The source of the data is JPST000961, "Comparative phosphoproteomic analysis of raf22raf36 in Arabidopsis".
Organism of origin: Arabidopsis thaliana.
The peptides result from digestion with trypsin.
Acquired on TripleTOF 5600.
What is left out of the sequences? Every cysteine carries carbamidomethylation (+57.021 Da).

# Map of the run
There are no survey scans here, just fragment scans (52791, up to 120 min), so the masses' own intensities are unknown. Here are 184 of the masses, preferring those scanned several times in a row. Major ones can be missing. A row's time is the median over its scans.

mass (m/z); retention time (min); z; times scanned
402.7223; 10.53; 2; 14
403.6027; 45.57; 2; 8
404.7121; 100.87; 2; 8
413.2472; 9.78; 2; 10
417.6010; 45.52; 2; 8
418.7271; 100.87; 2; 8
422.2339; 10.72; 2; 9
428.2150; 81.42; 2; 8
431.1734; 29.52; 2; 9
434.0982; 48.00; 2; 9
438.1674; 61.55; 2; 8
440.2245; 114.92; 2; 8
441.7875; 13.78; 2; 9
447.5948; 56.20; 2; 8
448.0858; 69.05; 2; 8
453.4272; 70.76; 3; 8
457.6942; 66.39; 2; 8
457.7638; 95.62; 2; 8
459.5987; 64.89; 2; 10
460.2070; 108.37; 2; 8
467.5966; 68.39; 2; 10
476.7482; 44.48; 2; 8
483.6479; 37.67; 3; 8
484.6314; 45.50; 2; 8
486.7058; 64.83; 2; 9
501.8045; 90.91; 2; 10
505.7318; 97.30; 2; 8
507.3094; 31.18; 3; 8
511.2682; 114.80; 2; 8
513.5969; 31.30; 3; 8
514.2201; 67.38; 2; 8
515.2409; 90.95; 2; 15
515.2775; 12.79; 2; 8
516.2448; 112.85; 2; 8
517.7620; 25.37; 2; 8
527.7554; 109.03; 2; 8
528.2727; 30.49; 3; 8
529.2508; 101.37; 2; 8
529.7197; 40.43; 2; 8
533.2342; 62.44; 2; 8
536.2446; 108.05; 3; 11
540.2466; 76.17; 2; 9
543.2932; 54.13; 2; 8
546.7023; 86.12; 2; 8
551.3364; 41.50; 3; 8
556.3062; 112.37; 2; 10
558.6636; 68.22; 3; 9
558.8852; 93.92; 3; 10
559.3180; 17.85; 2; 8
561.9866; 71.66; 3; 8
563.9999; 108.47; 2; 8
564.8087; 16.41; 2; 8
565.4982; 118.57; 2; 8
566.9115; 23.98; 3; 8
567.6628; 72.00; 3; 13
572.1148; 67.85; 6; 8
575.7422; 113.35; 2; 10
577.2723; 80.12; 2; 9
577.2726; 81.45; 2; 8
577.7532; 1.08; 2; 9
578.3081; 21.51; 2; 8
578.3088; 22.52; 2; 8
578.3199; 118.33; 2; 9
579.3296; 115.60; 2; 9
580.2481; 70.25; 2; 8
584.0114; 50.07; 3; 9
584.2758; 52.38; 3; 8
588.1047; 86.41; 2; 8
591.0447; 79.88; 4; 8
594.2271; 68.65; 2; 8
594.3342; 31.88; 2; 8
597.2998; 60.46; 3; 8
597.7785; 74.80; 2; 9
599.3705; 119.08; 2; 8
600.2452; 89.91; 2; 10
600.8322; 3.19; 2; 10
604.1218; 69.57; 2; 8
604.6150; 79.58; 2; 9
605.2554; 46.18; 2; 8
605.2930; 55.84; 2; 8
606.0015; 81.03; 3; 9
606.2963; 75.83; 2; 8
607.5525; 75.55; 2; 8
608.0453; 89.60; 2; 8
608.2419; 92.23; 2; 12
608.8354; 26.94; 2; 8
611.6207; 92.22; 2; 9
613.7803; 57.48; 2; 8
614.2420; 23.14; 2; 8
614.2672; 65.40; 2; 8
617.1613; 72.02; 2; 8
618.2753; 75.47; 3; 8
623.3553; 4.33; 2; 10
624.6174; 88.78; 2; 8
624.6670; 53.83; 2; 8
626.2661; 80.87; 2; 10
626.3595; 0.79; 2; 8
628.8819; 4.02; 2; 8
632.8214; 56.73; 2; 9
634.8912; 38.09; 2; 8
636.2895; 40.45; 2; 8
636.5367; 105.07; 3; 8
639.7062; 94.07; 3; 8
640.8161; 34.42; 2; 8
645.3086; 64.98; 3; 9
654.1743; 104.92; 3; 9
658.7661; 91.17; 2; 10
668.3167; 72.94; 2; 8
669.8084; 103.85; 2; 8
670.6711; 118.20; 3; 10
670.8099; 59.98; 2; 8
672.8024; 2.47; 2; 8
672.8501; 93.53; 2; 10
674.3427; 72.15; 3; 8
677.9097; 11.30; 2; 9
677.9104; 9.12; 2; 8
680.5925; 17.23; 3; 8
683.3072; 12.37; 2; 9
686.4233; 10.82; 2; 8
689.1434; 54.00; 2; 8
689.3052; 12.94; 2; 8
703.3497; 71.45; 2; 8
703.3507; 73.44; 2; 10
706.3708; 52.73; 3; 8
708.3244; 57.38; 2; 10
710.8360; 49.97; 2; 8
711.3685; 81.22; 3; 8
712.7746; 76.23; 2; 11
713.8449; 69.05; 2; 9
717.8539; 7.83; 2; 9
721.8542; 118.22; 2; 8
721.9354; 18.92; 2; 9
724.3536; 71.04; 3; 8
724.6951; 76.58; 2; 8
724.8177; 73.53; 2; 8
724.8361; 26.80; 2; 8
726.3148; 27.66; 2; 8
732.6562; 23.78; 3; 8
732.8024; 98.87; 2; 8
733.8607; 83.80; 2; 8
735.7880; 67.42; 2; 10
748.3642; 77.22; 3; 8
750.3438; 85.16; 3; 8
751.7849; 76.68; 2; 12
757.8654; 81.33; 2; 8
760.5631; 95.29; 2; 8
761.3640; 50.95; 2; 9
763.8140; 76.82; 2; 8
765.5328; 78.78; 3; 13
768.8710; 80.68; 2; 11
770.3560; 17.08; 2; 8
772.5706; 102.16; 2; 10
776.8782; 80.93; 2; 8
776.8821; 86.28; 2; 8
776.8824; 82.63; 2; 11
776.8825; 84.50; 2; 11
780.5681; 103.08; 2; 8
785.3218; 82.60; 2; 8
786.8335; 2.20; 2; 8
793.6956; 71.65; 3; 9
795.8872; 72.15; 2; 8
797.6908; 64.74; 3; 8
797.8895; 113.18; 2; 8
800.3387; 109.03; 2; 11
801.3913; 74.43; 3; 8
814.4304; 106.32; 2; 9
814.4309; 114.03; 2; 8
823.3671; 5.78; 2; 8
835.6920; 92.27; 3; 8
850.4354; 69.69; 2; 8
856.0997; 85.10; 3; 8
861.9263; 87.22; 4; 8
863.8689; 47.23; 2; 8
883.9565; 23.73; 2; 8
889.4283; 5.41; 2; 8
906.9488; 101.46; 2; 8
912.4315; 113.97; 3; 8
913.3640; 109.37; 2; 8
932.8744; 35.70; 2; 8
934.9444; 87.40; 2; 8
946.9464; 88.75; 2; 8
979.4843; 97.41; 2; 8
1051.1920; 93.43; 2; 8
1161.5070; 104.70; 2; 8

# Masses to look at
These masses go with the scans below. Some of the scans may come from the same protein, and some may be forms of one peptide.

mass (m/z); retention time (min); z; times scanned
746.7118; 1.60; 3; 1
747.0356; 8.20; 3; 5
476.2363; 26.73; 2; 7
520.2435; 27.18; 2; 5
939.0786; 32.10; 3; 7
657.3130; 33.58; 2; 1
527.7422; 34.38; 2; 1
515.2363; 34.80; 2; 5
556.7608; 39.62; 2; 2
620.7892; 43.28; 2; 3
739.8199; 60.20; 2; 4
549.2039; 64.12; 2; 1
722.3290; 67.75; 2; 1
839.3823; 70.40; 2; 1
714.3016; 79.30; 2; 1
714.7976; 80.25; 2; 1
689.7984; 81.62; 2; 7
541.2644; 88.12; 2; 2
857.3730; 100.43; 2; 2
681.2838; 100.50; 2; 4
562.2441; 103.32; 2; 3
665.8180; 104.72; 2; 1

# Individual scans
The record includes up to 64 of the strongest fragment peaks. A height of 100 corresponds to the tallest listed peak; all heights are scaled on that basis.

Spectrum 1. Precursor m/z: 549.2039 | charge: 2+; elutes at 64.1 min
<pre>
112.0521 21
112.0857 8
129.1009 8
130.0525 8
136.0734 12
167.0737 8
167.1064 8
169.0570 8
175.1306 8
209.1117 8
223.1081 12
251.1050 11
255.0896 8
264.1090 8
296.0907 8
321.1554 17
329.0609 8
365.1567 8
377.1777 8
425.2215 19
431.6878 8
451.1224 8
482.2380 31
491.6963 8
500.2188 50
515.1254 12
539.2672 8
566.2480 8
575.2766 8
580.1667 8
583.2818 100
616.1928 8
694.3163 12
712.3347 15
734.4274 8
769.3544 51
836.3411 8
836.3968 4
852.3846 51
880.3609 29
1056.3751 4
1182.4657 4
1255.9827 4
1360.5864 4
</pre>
Likeliest peptide: M[Oxidation]T[Phospho]GETGSYR, near certain, 99%
Protein: Serine/threonine-protein kinase VIK (VIK, Q9XI87)
Peak labels:
y3: 425.2215
y4: 482.2380
y5: 583.2818
y6: 712.3347
y7: 769.3544
b2: 329.0609
b4: 515.1254
y2-NH3: 321.1554
y5-NH3: 566.2480
y6-H2O: 694.3163
y8-H3PO4: 852.3846
p-H3PO4²⁺: 500.2188
int SY-CO: 223.1081
int SY: 251.1050
imm Y: 136.0734

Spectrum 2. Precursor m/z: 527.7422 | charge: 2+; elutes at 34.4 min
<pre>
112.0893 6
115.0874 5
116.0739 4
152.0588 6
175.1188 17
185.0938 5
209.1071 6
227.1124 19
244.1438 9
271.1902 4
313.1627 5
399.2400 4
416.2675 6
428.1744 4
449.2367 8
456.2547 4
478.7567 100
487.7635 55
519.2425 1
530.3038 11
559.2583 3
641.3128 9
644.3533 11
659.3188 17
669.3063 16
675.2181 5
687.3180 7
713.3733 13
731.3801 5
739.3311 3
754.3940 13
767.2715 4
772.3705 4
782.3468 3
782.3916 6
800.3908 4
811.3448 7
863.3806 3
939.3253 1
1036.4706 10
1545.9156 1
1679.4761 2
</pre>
Likeliest peptide: SRS[Phospho]NGGGAIR, near certain, 99%
Protein: MAPK kinase substrate protein At1g80180 (At1g80180, Q9SSC1)
Peak labels:
y1: 175.1188
y4: 416.2675
y6: 530.3038
y7: 644.3533
y8: 811.3448
b2: 244.1438
b8: 767.2715
y4-NH3: 399.2400
y5-NH3: 456.2547
y8-H3PO4: 713.3733
b2-NH3: 227.1124
b3-H3PO4: 313.1627
b8-H3PO4: 669.3063
b9-H3PO4: 782.3916
p-H3PO4²⁺: 478.7567

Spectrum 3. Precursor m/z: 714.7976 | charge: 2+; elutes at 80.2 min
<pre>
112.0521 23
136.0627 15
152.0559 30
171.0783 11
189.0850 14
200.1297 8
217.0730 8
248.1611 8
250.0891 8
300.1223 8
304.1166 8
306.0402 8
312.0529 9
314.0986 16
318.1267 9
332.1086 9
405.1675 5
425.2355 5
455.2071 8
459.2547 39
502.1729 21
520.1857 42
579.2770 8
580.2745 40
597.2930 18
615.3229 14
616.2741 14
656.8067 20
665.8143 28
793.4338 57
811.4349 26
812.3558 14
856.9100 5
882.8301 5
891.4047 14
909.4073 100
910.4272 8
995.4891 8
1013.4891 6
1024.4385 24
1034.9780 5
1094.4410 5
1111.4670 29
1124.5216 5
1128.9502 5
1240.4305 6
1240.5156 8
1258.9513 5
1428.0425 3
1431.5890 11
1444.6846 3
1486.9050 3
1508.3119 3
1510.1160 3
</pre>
Likeliest peptide: TSESDPVSS[Phospho]PNTK, very likely, 85% or TSESDPVS[Phospho]SPNTK, long shot, 15%
Localization is not certain.
Protein: Interactor of constitutive active ROPs 2, chloroplastic (ICR2, Q9ZQC5)
Peak labels for the first candidate:
y2: 248.1611
y4: 459.2547
y7: 812.3558
y8: 909.4073
y8²⁺: 455.2071
y9: 1024.4385
y10: 1111.4670
y11: 1240.5156
b2: 189.0850
b3: 318.1267
b4: 405.1675
b5: 520.1857
y8-H3PO4: 811.4349
y8-H2O: 891.4047
y10-H3PO4: 1013.4891
y10-NH3: 1094.4410
b2-H2O: 171.0783
b3-H2O: 300.1223
b5-H2O: 502.1729
p-H3PO4²⁺: 665.8143
int SES: 304.1166
int ESD-H2O: 314.0986
int ESD: 332.1086

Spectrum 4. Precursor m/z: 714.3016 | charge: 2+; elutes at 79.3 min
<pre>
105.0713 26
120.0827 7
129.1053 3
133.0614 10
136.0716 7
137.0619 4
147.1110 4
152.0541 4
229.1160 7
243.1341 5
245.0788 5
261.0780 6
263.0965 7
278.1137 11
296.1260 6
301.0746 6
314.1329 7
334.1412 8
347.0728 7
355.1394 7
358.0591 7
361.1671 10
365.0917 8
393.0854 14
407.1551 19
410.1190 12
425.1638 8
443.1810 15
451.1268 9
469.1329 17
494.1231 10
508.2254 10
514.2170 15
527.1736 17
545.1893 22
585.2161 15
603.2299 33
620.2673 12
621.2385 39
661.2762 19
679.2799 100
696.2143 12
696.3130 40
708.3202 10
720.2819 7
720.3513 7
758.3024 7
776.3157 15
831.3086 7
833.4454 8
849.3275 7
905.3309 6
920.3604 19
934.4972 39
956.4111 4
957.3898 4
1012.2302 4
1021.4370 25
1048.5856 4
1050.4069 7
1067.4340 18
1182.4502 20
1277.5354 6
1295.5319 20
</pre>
Likeliest peptide: NYEPSEEAFDIN, near certain, 99%
Protein: Coatomer subunit gamma (At4g34450, Q0WW26)
Peak labels:
y1: 133.0614
y3: 361.1671
y6: 708.3202
y9: 1021.4370
b2: 278.1137
b3: 407.1551
b6: 720.2819
b7: 849.3275
b8: 920.3604
b9: 1067.4340
b10: 1182.4502
b11: 1295.5319
y2-NH3: 229.1160
b7-H2O: 831.3086
b9-NH3: 1050.4069
b11-H2O: 1277.5354
int EPS-H2O: 296.1260
int EPS: 314.1329
int AFD: 334.1412
int PSEEA: 514.2170
imm F: 120.0827

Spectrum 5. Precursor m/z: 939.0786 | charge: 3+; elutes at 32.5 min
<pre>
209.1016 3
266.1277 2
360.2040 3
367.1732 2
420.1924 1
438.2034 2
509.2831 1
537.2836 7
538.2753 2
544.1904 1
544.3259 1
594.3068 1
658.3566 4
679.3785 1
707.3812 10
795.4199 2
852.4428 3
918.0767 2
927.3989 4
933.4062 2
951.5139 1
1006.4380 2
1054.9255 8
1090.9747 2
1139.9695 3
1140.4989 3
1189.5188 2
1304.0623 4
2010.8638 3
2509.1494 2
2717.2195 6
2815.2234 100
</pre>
Likeliest peptide: AHGTAVGLPSEDDM[Oxidation]GNS[Phospho]EVGHNALGAGR, toss-up, 50% or AHGTAVGLPS[Phospho]EDDM[Oxidation]GNSEVGHNALGAGR, long shot, 35%
Localization is not certain.
Protein: 2,3-bisphosphoglycerate-independent phosphoglycerate mutase 1 (PGM1, O04499) (or a close relative)
Peak labels for the first candidate:
y4: 360.2040
y6: 544.3259
y7: 658.3566
y8: 795.4199
y9: 852.4428
y10: 951.5139
y20²⁺: 1054.9255
y22²⁺: 1139.9695
y23²⁺: 1189.5188
y26²⁺: 1304.0623
b2: 209.1016
b3: 266.1277
b4: 367.1732
b5: 438.2034
b6: 537.2836
b7: 594.3068
b8: 707.3812
y20-H3PO4: 2010.8638
y22-H3PO4²⁺: 1090.9747
y23-H3PO4²⁺: 1140.4989
y26-H3PO4: 2509.1494
b5-H2O: 420.1924
a6: 509.2831
p-NH3³⁺: 933.4062
p: 2815.2234
int PSEDD: 544.1904

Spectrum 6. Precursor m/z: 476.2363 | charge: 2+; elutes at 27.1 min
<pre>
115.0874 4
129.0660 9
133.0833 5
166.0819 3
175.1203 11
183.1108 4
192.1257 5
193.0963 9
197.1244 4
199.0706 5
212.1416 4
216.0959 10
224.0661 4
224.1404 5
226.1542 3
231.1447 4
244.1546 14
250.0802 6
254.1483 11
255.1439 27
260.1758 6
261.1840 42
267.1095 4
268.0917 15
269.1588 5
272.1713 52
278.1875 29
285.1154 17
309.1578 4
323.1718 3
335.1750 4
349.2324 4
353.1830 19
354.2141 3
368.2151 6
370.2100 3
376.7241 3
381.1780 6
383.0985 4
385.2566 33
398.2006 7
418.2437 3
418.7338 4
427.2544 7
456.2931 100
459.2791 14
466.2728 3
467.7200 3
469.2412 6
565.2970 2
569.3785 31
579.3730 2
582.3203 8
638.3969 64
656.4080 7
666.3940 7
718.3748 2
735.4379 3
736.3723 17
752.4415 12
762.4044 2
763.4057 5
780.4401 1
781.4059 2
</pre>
Likeliest peptide: TNS[Phospho]LALPR, near certain, 99%
Protein: Protein PLASTID MOVEMENT IMPAIRED 1 (PMI1, Q9C8E6)
Peak labels:
y1: 175.1203
y2: 272.1713
y3: 385.2566
y4: 456.2931
y5: 569.3785
y6: 736.3723
b2: 216.0959
b3: 383.0985
y2-NH3: 255.1439
y6-H3PO4: 638.3969
y6-H2O: 718.3748
y7-H3PO4: 752.4415
y7-H3PO4²⁺: 376.7241
b2-NH3: 199.0706
b3-H3PO4: 285.1154
b4-H3PO4: 398.2006
b5-H3PO4: 469.2412
b6-H3PO4: 582.3203
p-H3PO4²⁺: 427.2544
p-NH3²⁺: 467.7200

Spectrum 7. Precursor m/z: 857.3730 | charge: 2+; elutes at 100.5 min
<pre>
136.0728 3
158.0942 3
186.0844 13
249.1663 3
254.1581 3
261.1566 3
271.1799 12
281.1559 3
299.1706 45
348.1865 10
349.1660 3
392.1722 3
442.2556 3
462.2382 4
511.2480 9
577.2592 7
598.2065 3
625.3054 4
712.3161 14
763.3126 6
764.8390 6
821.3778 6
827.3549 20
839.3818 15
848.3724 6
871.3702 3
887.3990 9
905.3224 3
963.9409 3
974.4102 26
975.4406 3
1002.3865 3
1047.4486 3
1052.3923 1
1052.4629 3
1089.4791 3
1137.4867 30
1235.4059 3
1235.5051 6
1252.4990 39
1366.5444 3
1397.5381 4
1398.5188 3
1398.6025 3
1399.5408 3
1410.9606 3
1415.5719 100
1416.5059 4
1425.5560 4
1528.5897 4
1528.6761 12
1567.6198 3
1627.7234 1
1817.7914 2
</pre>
Likeliest peptide: NAIYDYFDSNYSNK, near certain, 99%
Protein: Phenylalanine--tRNA ligase, chloroplastic/mitochondrial (At3g58140, Q94K73)
Peak labels:
y2: 261.1566
y3: 348.1865
y4: 511.2480
y5: 625.3054
y6: 712.3161
y7: 827.3549
y8: 974.4102
y9: 1137.4867
y10: 1252.4990
y11: 1415.5719
y12: 1528.6761
y12²⁺: 764.8390
b2: 186.0844
b3: 299.1706
b4: 462.2382
b5: 577.2592
b7: 887.3990
b11: 1366.5444
b13: 1567.6198
y10-NH3: 1235.5051
y11-H2O: 1397.5381
b3-H2O: 281.1559
a2: 158.0942
a3: 271.1799
p-H2O²⁺: 848.3724
imm Y: 136.0728

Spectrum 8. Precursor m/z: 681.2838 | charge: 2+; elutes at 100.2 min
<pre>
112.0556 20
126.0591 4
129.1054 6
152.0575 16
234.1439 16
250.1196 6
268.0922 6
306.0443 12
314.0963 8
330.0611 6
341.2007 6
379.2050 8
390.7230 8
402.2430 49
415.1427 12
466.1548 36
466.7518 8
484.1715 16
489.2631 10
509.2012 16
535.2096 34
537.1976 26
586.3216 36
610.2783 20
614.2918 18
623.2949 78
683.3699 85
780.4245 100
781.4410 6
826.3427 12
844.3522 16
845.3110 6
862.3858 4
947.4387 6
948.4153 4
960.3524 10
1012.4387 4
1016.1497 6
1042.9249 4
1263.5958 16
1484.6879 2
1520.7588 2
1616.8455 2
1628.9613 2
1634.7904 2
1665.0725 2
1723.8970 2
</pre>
Likeliest peptide: [Gln->pyro-Glu]-QSDTS[Phospho]PPPSPASK, very likely, 95%
Protein: Protein REDUCED CHLOROPLAST COVERAGE 1 (REC1, F4HS99)
Peak labels:
y2: 234.1439
y5: 489.2631
y6: 586.3216
y7: 683.3699
y8: 780.4245
y8²⁺: 390.7230
y9: 947.4387
b3: 314.0963
b4: 415.1427
b9: 960.3524
b5-H3PO4: 484.1715

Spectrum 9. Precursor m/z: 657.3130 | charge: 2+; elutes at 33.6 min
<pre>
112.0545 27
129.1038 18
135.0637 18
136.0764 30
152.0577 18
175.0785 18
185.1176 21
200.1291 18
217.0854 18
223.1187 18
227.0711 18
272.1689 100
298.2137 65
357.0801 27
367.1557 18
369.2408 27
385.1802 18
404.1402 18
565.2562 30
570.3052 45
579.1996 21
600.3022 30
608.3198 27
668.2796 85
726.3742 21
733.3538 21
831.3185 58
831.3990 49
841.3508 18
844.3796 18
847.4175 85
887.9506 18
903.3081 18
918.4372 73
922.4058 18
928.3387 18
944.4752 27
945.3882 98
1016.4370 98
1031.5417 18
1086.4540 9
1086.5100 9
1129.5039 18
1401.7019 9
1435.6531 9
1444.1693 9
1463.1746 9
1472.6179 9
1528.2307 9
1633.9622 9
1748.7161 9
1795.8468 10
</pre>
Likeliest peptide: ALLANYSQT[Phospho]PR, very likely, 90% or ALLANYS[Phospho]QTPR, long shot, 5%
Localization is not certain.
Protein: Cell division cycle 5-like protein (CDC5, P92948)
Peak labels for the first candidate:
y2: 272.1689
y5: 668.2796
y7: 945.3882
y8: 1016.4370
y9: 1129.5039
y9²⁺: 565.2562
b3: 298.2137
y5-H3PO4: 570.3052
y6-H3PO4: 733.3538
y7-H3PO4: 847.4175
y8-H3PO4: 918.4372
y9-H3PO4: 1031.5417
b9-H3PO4: 944.4752
p-H3PO4²⁺: 608.3198
imm Y: 136.0764

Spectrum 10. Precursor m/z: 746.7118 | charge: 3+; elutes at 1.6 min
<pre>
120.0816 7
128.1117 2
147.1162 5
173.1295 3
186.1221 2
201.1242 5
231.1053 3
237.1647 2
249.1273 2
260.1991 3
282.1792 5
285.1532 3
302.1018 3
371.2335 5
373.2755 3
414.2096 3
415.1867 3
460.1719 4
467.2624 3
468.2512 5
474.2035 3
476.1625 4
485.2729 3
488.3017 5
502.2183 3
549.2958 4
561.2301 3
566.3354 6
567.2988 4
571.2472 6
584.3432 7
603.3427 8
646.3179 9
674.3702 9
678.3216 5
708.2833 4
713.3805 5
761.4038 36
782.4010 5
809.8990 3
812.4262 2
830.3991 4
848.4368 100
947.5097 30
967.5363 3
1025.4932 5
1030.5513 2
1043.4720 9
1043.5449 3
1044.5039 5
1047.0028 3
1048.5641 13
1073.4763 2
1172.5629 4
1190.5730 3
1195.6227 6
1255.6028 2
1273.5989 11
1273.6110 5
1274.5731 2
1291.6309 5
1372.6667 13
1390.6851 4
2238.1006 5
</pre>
Likeliest peptide: VTVANVESGGEFTVSSADDILK, near certain, 99%
Protein: Peroxiredoxin-2B (PRXIIB, Q9XEX2)
Peak labels:
y2: 260.1991
y3: 373.2755
y4: 488.3017
y5: 603.3427
y6: 674.3702
y7: 761.4038
y8: 848.4368
y9: 947.5097
y10: 1048.5641
y11: 1195.6227
b2: 201.1242
b4: 371.2335
b5: 485.2729
b6: 584.3432
b7: 713.3805
b12: 1190.5730
b13: 1291.6309
b14: 1390.6851
y10-H2O: 1030.5513
b3-H2O: 282.1792
b5-H2O: 467.2624
b5-NH3: 468.2512
b6-H2O: 566.3354
b8-H2O: 782.4010
b11-H2O: 1025.4932
b12-H2O: 1172.5629
b13-H2O: 1273.6110
b13-NH3: 1274.5731
b14-H2O: 1372.6667
a2: 173.1295
int ADD: 302.1018
int ADDI: 415.1867
imm F: 120.0816

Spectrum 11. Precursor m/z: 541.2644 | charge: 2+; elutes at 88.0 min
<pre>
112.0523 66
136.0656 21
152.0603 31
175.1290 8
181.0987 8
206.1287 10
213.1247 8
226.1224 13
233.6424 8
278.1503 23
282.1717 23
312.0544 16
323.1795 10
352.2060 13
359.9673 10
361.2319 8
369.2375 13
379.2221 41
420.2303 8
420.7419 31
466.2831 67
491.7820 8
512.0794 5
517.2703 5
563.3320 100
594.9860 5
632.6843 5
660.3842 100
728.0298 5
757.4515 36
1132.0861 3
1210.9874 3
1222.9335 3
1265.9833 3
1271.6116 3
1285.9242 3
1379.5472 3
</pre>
Likeliest peptide: unassigned

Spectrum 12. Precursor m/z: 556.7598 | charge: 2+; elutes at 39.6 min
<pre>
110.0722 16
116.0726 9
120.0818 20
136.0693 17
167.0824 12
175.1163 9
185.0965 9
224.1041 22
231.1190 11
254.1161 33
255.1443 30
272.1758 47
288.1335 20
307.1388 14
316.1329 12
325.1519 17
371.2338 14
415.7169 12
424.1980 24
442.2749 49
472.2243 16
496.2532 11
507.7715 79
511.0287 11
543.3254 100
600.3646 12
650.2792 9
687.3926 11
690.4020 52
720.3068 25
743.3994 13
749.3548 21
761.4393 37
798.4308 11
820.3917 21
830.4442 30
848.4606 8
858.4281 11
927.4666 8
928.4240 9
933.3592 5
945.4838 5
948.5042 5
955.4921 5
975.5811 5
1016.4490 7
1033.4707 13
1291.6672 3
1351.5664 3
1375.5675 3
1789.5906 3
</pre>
Likeliest peptide: S[Phospho]PSAFTAVPR, likely, 65% or SPS[Phospho]AFTAVPR, long shot, 30%
Localization is not certain.
Protein: Mitogen-activated protein kinase kinase kinase 5 (MAPKKK5, Q9C5H5)
Peak labels for the first candidate:
y1: 175.1163
y2: 272.1758
y3: 371.2338
y4: 442.2749
y5: 543.3254
y6: 690.4020
y7: 761.4393
y8: 848.4606
y2-NH3: 255.1443
y8-H2O: 830.4442
b2-H3PO4: 167.0824
b3-H3PO4: 254.1161
b4-H3PO4: 325.1519
b5-H3PO4: 472.2243
p-H3PO4²⁺: 507.7715
imm F: 120.0818

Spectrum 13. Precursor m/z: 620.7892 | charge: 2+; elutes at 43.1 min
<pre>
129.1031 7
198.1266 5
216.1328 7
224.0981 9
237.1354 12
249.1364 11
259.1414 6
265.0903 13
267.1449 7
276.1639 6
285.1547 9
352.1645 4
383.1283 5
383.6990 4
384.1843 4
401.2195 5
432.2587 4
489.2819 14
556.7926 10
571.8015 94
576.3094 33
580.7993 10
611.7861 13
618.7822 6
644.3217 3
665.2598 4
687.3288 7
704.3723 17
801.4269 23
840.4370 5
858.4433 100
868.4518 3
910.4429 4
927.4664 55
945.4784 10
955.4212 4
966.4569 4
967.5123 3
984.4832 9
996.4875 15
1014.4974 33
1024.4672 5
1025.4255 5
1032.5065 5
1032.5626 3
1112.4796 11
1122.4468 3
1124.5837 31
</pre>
Likeliest peptide: KSS[Phospho]GPQSGGVTR, very likely, 90% or KS[Phospho]SGPQSGGVTR, long shot, 10%
Localization is not certain.
Protein: Uncharacterized membrane protein At1g16860 (At1g16860, Q9FZ45)
Peak labels for the first candidate:
y2: 276.1639
y4: 432.2587
y5: 489.2819
y6: 576.3094
y7: 704.3723
y8: 801.4269
y8²⁺: 401.2195
y9: 858.4433
y10: 1025.4255
y11: 1112.4796
b2: 216.1328
b3: 383.1283
b6: 665.2598
y2-NH3: 259.1414
y7-NH3: 687.3288
y9-H2O: 840.4370
y10-H3PO4: 927.4664
y11-H3PO4: 1014.4974
b2-H2O: 198.1266
b3-H3PO4: 285.1547
p-H3PO4²⁺: 571.8015
p-H2O²⁺: 611.7861

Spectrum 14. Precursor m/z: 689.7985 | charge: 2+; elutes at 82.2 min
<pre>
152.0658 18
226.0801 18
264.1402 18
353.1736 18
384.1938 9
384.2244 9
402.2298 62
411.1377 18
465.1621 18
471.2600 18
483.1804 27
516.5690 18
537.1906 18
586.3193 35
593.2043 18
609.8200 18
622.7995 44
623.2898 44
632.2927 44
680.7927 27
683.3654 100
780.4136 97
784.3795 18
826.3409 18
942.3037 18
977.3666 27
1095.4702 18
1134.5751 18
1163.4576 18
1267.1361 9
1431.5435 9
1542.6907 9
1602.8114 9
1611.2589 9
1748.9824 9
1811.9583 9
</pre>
Against scan 8, the neutral mass is about 17.03 Da heavier. Shared peaks include that scan's y6, y7 and y8. Shifted by that mass: scan 8's b9 to 977.3666.
Likeliest peptide: QSDTS[Phospho]PPPSPASK, likely, 70% or QSDT[Phospho]SPPPSPASK, long shot, 15% or QS[Phospho]DTSPPPSPASK, long shot, 5%
Localization is not certain.
Protein: Protein REDUCED CHLOROPLAST COVERAGE 1 (REC1, F4HS99)
Peak labels for the first candidate:
y4: 402.2298
y6: 586.3193
y7: 683.3654
y8: 780.4136
b9: 977.3666
y4-H2O: 384.2244
y5-H2O: 471.2600
p-H2O²⁺: 680.7927

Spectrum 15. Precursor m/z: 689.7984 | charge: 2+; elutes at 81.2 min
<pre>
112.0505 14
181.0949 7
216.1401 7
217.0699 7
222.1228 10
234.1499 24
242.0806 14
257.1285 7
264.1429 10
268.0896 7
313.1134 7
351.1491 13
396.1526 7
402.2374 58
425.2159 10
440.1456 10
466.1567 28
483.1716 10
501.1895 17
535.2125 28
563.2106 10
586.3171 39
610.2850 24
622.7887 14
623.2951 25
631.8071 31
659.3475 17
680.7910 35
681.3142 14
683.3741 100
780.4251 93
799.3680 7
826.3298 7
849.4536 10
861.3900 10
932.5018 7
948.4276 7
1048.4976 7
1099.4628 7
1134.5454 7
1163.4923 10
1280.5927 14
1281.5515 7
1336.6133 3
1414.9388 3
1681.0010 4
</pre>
Relative to scan 8, the neutral mass is about 17.03 Da heavier. Shared peaks include that scan's y6, y7 and y8.
Likeliest peptide: QSDTS[Phospho]PPPSPASK, very likely, 90% or QSDT[Phospho]SPPPSPASK, long shot, 5%
Localization is not certain.
Protein: Protein REDUCED CHLOROPLAST COVERAGE 1 (REC1, F4HS99)
Peak labels for the first candidate:
y4: 402.2374
y6: 586.3171
y7: 683.3741
y8: 780.4251
y11: 1163.4923
y9-H3PO4: 849.4536
b3-H2O: 313.1134
b5-H3PO4: 501.1895
p-H2O²⁺: 680.7910

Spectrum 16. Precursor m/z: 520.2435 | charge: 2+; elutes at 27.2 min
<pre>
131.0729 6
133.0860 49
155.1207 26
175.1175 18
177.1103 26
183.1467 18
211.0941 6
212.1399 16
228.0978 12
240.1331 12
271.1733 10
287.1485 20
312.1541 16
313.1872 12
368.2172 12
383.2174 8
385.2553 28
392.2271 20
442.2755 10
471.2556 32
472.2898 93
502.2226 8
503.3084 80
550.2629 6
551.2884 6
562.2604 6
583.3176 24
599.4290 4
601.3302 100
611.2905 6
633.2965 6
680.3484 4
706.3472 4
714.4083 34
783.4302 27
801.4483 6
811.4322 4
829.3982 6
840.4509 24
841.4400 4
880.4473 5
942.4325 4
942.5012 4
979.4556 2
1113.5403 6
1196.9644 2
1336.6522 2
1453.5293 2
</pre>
Likeliest peptide: TGS[Phospho]LESPLR, likely, 70% or T[Phospho]GSLESPLR, long shot, 30%
Localization is not certain.
Protein: Interactor of constitutive active ROPs 2, chloroplastic (ICR2, Q9ZQC5)
Peak labels for the first candidate:
y1: 175.1175
y3: 385.2553
y4: 472.2898
y5: 601.3302
y6: 714.4083
y2-NH3: 271.1733
y5-H2O: 583.3176
y7-H3PO4: 783.4302
y7-H3PO4²⁺: 392.2271
y8-H3PO4: 840.4509
b3-H3PO4: 228.0978
p-H3PO4²⁺: 471.2556

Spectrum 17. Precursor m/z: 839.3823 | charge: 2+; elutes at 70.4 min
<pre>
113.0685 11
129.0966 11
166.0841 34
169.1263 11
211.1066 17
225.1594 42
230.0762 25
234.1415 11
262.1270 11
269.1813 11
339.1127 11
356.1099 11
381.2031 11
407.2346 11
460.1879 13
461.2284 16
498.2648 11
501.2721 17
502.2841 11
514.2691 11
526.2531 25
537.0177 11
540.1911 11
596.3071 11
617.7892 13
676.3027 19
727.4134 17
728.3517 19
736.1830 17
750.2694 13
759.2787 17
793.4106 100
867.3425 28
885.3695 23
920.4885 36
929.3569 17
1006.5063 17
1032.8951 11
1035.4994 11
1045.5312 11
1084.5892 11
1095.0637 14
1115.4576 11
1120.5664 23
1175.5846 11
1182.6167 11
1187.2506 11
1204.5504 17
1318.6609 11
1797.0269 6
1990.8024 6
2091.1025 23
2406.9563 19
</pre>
Likeliest peptide: EDDPTNNVPDSIFSK, very likely, 85%
Protein: Phenylalanine--tRNA ligase, chloroplastic/mitochondrial (At3g58140, Q94K73)
Peak labels:
y2: 234.1415
y7: 793.4106
y9: 1006.5063
y10: 1120.5664
y12: 1318.6609
b8: 885.3695
b5-H2O: 540.1911
b8-H2O: 867.3425

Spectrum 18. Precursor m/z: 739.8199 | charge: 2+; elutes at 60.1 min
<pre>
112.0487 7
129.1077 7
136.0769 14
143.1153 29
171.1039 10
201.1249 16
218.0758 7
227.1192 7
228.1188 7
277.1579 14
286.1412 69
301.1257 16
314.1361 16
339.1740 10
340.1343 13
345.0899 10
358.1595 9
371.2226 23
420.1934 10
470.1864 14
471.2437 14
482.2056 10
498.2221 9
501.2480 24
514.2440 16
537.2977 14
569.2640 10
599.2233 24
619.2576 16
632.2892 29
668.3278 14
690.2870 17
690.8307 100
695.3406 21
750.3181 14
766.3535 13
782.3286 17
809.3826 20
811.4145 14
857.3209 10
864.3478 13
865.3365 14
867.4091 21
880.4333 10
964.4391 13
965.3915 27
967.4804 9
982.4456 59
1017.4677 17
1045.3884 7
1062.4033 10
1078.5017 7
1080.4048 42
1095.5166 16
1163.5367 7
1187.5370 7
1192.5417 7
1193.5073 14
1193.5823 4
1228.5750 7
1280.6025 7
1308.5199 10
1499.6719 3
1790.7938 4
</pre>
Likeliest peptide: GLDIDTAGHHYT[Phospho]V, near certain, 99%
Protein: ATPase 1, plasma membrane-type (AHA1, P20649)
Peak labels:
y4: 599.2233
y7: 864.3478
y8: 965.3915
y9: 1080.4048
y10: 1193.5073
y11: 1308.5199
b3: 286.1412
b5: 514.2440
b9: 880.4333
b10: 1017.4677
y2-H3PO4: 201.1249
y4-H3PO4: 501.2480
y7-H3PO4: 766.3535
y8-H3PO4: 867.4091
y9-H3PO4: 982.4456
y9-H2O: 1062.4033
y10-H3PO4: 1095.5166
b7-H2O: 668.3278
b12-H3PO4²⁺: 632.2892
a2: 143.1153
p-H3PO4²⁺: 690.8307
imm Y: 136.0769

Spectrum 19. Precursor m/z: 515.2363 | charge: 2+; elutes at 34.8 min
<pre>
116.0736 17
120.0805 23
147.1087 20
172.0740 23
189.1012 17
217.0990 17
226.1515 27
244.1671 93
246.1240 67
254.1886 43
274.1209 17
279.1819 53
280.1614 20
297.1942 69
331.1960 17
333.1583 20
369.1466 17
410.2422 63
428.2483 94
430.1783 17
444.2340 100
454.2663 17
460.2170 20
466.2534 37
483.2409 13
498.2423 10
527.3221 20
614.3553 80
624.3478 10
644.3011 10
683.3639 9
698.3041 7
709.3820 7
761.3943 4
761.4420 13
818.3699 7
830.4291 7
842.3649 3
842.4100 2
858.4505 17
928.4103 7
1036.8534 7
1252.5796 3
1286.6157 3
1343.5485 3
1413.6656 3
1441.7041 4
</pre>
Likeliest peptide: TS[Phospho]FSVPSPK, very likely, 85% or T[Phospho]SFSVPSPK, long shot, 10%
Localization is not certain.
Protein: Protein PLASTID MOVEMENT IMPAIRED 1 (PMI1, Q9C8E6)
Peak labels for the first candidate:
y2: 244.1671
y3: 331.1960
y4: 428.2483
y5: 527.3221
y6: 614.3553
y8: 928.4103
y4-H2O: 410.2422
y8-H3PO4: 830.4291
p-H3PO4²⁺: 466.2534
imm F: 120.0805

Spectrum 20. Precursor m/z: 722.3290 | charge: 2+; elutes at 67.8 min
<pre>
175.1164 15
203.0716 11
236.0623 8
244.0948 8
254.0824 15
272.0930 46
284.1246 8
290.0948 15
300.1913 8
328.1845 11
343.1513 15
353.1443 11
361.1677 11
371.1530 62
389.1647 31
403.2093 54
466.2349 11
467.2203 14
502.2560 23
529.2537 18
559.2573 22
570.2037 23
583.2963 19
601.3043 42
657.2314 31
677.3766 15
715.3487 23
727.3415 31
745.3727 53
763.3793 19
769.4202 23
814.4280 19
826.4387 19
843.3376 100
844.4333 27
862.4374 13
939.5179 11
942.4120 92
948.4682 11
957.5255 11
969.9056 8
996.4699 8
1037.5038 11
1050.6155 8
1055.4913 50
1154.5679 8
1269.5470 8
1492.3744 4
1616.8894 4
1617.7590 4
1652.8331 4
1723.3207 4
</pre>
Likeliest peptide: DSSVLVSVSS[Phospho]PMR, very likely, 95% or DSSVLVSVS[Phospho]SPMR, long shot, 5%
Localization is not certain.
Protein: DUF7081 domain-containing protein (At3g22520, A0A5S9XF08)
Peak labels for the first candidate:
y1: 175.1164
y3: 403.2093
y4: 570.2037
y5: 657.2314
y7: 843.3376
y8: 942.4120
y9: 1055.4913
y10: 1154.5679
b3: 290.0948
b4: 389.1647
b5: 502.2560
b6: 601.3043
b12: 1269.5470
y5-H3PO4: 559.2573
y7-H3PO4: 745.3727
y8-H3PO4: 844.4333
y9-H3PO4: 957.5255
y9-H2O: 1037.5038
b3-H2O: 272.0930
b4-H2O: 371.1530
b6-H2O: 583.2963
b8-H2O: 769.4202
a4: 361.1677
int SVL: 300.1913

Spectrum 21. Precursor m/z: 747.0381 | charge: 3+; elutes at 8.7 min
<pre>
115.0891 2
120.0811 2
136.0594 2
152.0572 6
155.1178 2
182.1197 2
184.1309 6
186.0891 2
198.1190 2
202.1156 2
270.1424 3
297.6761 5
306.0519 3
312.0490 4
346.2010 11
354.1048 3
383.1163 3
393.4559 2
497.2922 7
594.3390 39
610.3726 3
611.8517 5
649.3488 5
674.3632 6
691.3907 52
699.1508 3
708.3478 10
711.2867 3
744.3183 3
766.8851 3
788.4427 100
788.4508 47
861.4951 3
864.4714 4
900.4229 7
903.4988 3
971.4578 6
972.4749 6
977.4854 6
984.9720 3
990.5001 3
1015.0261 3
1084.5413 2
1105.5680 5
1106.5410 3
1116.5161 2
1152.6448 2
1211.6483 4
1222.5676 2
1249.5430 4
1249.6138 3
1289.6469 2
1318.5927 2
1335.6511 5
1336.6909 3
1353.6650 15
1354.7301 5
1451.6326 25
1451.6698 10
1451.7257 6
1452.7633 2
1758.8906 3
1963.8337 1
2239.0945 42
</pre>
Likeliest peptide: LS[Phospho]SIARPTAQGSSDPPPPQPR, toss-up, 50% or LSS[Phospho]IARPTAQGSSDPPPPQPR, toss-up, 40%
Localization is not certain.
Protein: Putative extensin (At2g46630, Q9ZNU3)
Peak labels for the first candidate:
y4: 497.2922
y5: 594.3390
y5²⁺: 297.6761
y6: 691.3907
y6²⁺: 346.2010
y7: 788.4427
y9: 990.5001
y17: 1758.8906
b6: 708.3478
b9: 977.4854
b10: 1105.5680
b12: 1249.6138
b14: 1451.6698
y6-NH3: 674.3632
y9-H2O: 972.4749
b3-H3PO4: 270.1424
b6-H3PO4: 610.3726
b13-H2O: 1318.5927
b14-H3PO4: 1353.6650
p: 2239.0945
int QG: 186.0891

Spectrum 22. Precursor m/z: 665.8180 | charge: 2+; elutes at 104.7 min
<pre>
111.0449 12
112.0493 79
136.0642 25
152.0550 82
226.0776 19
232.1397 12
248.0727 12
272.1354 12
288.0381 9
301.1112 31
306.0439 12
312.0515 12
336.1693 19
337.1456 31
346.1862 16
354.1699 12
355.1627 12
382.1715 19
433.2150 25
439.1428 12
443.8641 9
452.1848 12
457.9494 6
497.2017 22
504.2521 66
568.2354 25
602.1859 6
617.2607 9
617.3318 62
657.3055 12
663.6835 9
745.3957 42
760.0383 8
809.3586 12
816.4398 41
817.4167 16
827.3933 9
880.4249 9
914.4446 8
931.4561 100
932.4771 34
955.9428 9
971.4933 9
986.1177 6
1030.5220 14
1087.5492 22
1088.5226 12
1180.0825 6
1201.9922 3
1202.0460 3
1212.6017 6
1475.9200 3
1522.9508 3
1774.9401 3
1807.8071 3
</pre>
Likeliest peptide: ENGVDAQIASGGGR, near certain, 99%
Protein: 2,3-bisphosphoglycerate-independent phosphoglycerate mutase 1 (PGM1, O04499)
Peak labels:
y2: 232.1397
y4: 346.1862
y5: 433.2150
y6: 504.2521
y7: 617.3318
y8: 745.3957
y9: 816.4398
y10: 931.4561
y11: 1030.5220
y12: 1087.5492
b3: 301.1112
b8: 827.3933
y3-NH3: 272.1354
y10-NH3: 914.4446
b4-H2O: 382.1715
b5-H2O: 497.2017
b6-H2O: 568.2354
b9-H2O: 880.4249
p-NH3²⁺: 657.3055

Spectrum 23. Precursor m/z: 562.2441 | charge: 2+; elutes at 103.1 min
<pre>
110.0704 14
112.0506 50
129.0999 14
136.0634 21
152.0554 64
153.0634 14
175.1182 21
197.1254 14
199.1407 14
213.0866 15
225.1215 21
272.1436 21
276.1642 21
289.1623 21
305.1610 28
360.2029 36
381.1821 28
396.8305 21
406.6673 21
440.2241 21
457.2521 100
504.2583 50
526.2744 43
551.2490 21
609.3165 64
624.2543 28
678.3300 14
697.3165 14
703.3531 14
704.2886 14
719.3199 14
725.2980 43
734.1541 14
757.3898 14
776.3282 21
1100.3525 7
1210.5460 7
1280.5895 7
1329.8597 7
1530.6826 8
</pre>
Likeliest peptide: [Gln->pyro-Glu]-QISSTS[Phospho]PANR, near certain, 99%
Protein: Protein TIME FOR COFFEE (TIC, Q94KE2)
Peak labels:
y1: 175.1182
y2: 289.1623
y3: 360.2029
y4: 457.2521
y5: 624.2543
y6: 725.2980
y7²⁺: 406.6673
b2: 225.1215
y4-NH3: 440.2241
y5-H3PO4: 526.2744
b4-H2O: 381.1821
a2: 197.1254

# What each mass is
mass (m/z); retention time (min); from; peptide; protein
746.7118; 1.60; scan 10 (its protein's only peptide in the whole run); VTVANVESGGEFTVSSADDILK; PRXIIB (rests on one peptide)
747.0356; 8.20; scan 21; LS[Phospho]SIARPTAQGSSDPPPPQPR (site uncertain); Putative extensin (Q9ZNU3)
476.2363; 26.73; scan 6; TNS[Phospho]LALPR; PMI1
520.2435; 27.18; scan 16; TGS[Phospho]LESPLR (site uncertain); ICR2
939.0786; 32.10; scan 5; AHGTAVGLPSEDDM[Oxidation]GNS[Phospho]EVGHNALGAGR (site uncertain); PGM1 (or a close relative)
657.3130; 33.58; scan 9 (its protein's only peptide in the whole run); ALLANYSQT[Phospho]PR (site uncertain); CDC5 (rests on one peptide)
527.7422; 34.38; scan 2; SRS[Phospho]NGGGAIR; At1g80180
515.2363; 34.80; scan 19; TS[Phospho]FSVPSPK (site uncertain); PMI1
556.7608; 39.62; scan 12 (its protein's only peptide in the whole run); S[Phospho]PSAFTAVPR (site uncertain); MAPKKK5 (rests on one peptide)
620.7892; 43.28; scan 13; KSS[Phospho]GPQSGGVTR (site uncertain); At1g16860
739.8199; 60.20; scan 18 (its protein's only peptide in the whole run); GLDIDTAGHHYT[Phospho]V; AHA1 (rests on one peptide)
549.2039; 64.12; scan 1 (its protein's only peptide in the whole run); M[Oxidation]T[Phospho]GETGSYR; VIK (rests on one peptide)
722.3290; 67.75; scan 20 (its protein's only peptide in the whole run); DSSVLVSVSS[Phospho]PMR (site uncertain); DUF7081 domain-containing protein (A0A5S9XF08) (rests on one peptide)
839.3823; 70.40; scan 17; EDDPTNNVPDSIFSK; At3g58140
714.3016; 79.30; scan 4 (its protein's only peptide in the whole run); NYEPSEEAFDIN; At4g34450 (rests on one peptide)
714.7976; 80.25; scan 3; TSESDPVSS[Phospho]PNTK (site uncertain); ICR2
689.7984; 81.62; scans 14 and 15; QSDTS[Phospho]PPPSPASK (site uncertain); REC1
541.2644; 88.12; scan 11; unknown; -
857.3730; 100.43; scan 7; NAIYDYFDSNYSNK; At3g58140
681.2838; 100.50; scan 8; [Gln->pyro-Glu]-QSDTS[Phospho]PPPSPASK; REC1
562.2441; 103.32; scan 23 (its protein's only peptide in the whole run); [Gln->pyro-Glu]-QISSTS[Phospho]PANR; TIC (rests on one peptide)
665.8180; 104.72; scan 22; ENGVDAQIASGGGR; PGM1

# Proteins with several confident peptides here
- Scans 3 and 16: 2 peptides of Interactor of constitutive active ROPs 2, chloroplastic (ICR2, Q9ZQC5). These scans cover residues 31-43 and 535-543 of its 583 residues.
- Scans 5 and 22: 2 peptides of 2,3-bisphosphoglycerate-independent phosphoglycerate mutase 1 (PGM1, O04499). These scans cover residues 64-91 and 192-205 of its 557 residues. 1 of the peptides could also come from a close relative.
- Scans 6 and 19: 2 peptides of Protein PLASTID MOVEMENT IMPAIRED 1 (PMI1, Q9C8E6). These scans cover residues 39-46 and 322-330 of its 843 residues.
- Scans 7 and 17: 2 peptides of Phenylalanine--tRNA ligase, chloroplastic/mitochondrial (At3g58140, Q94K73). These scans cover residues 70-84 and 102-115 of its 429 residues.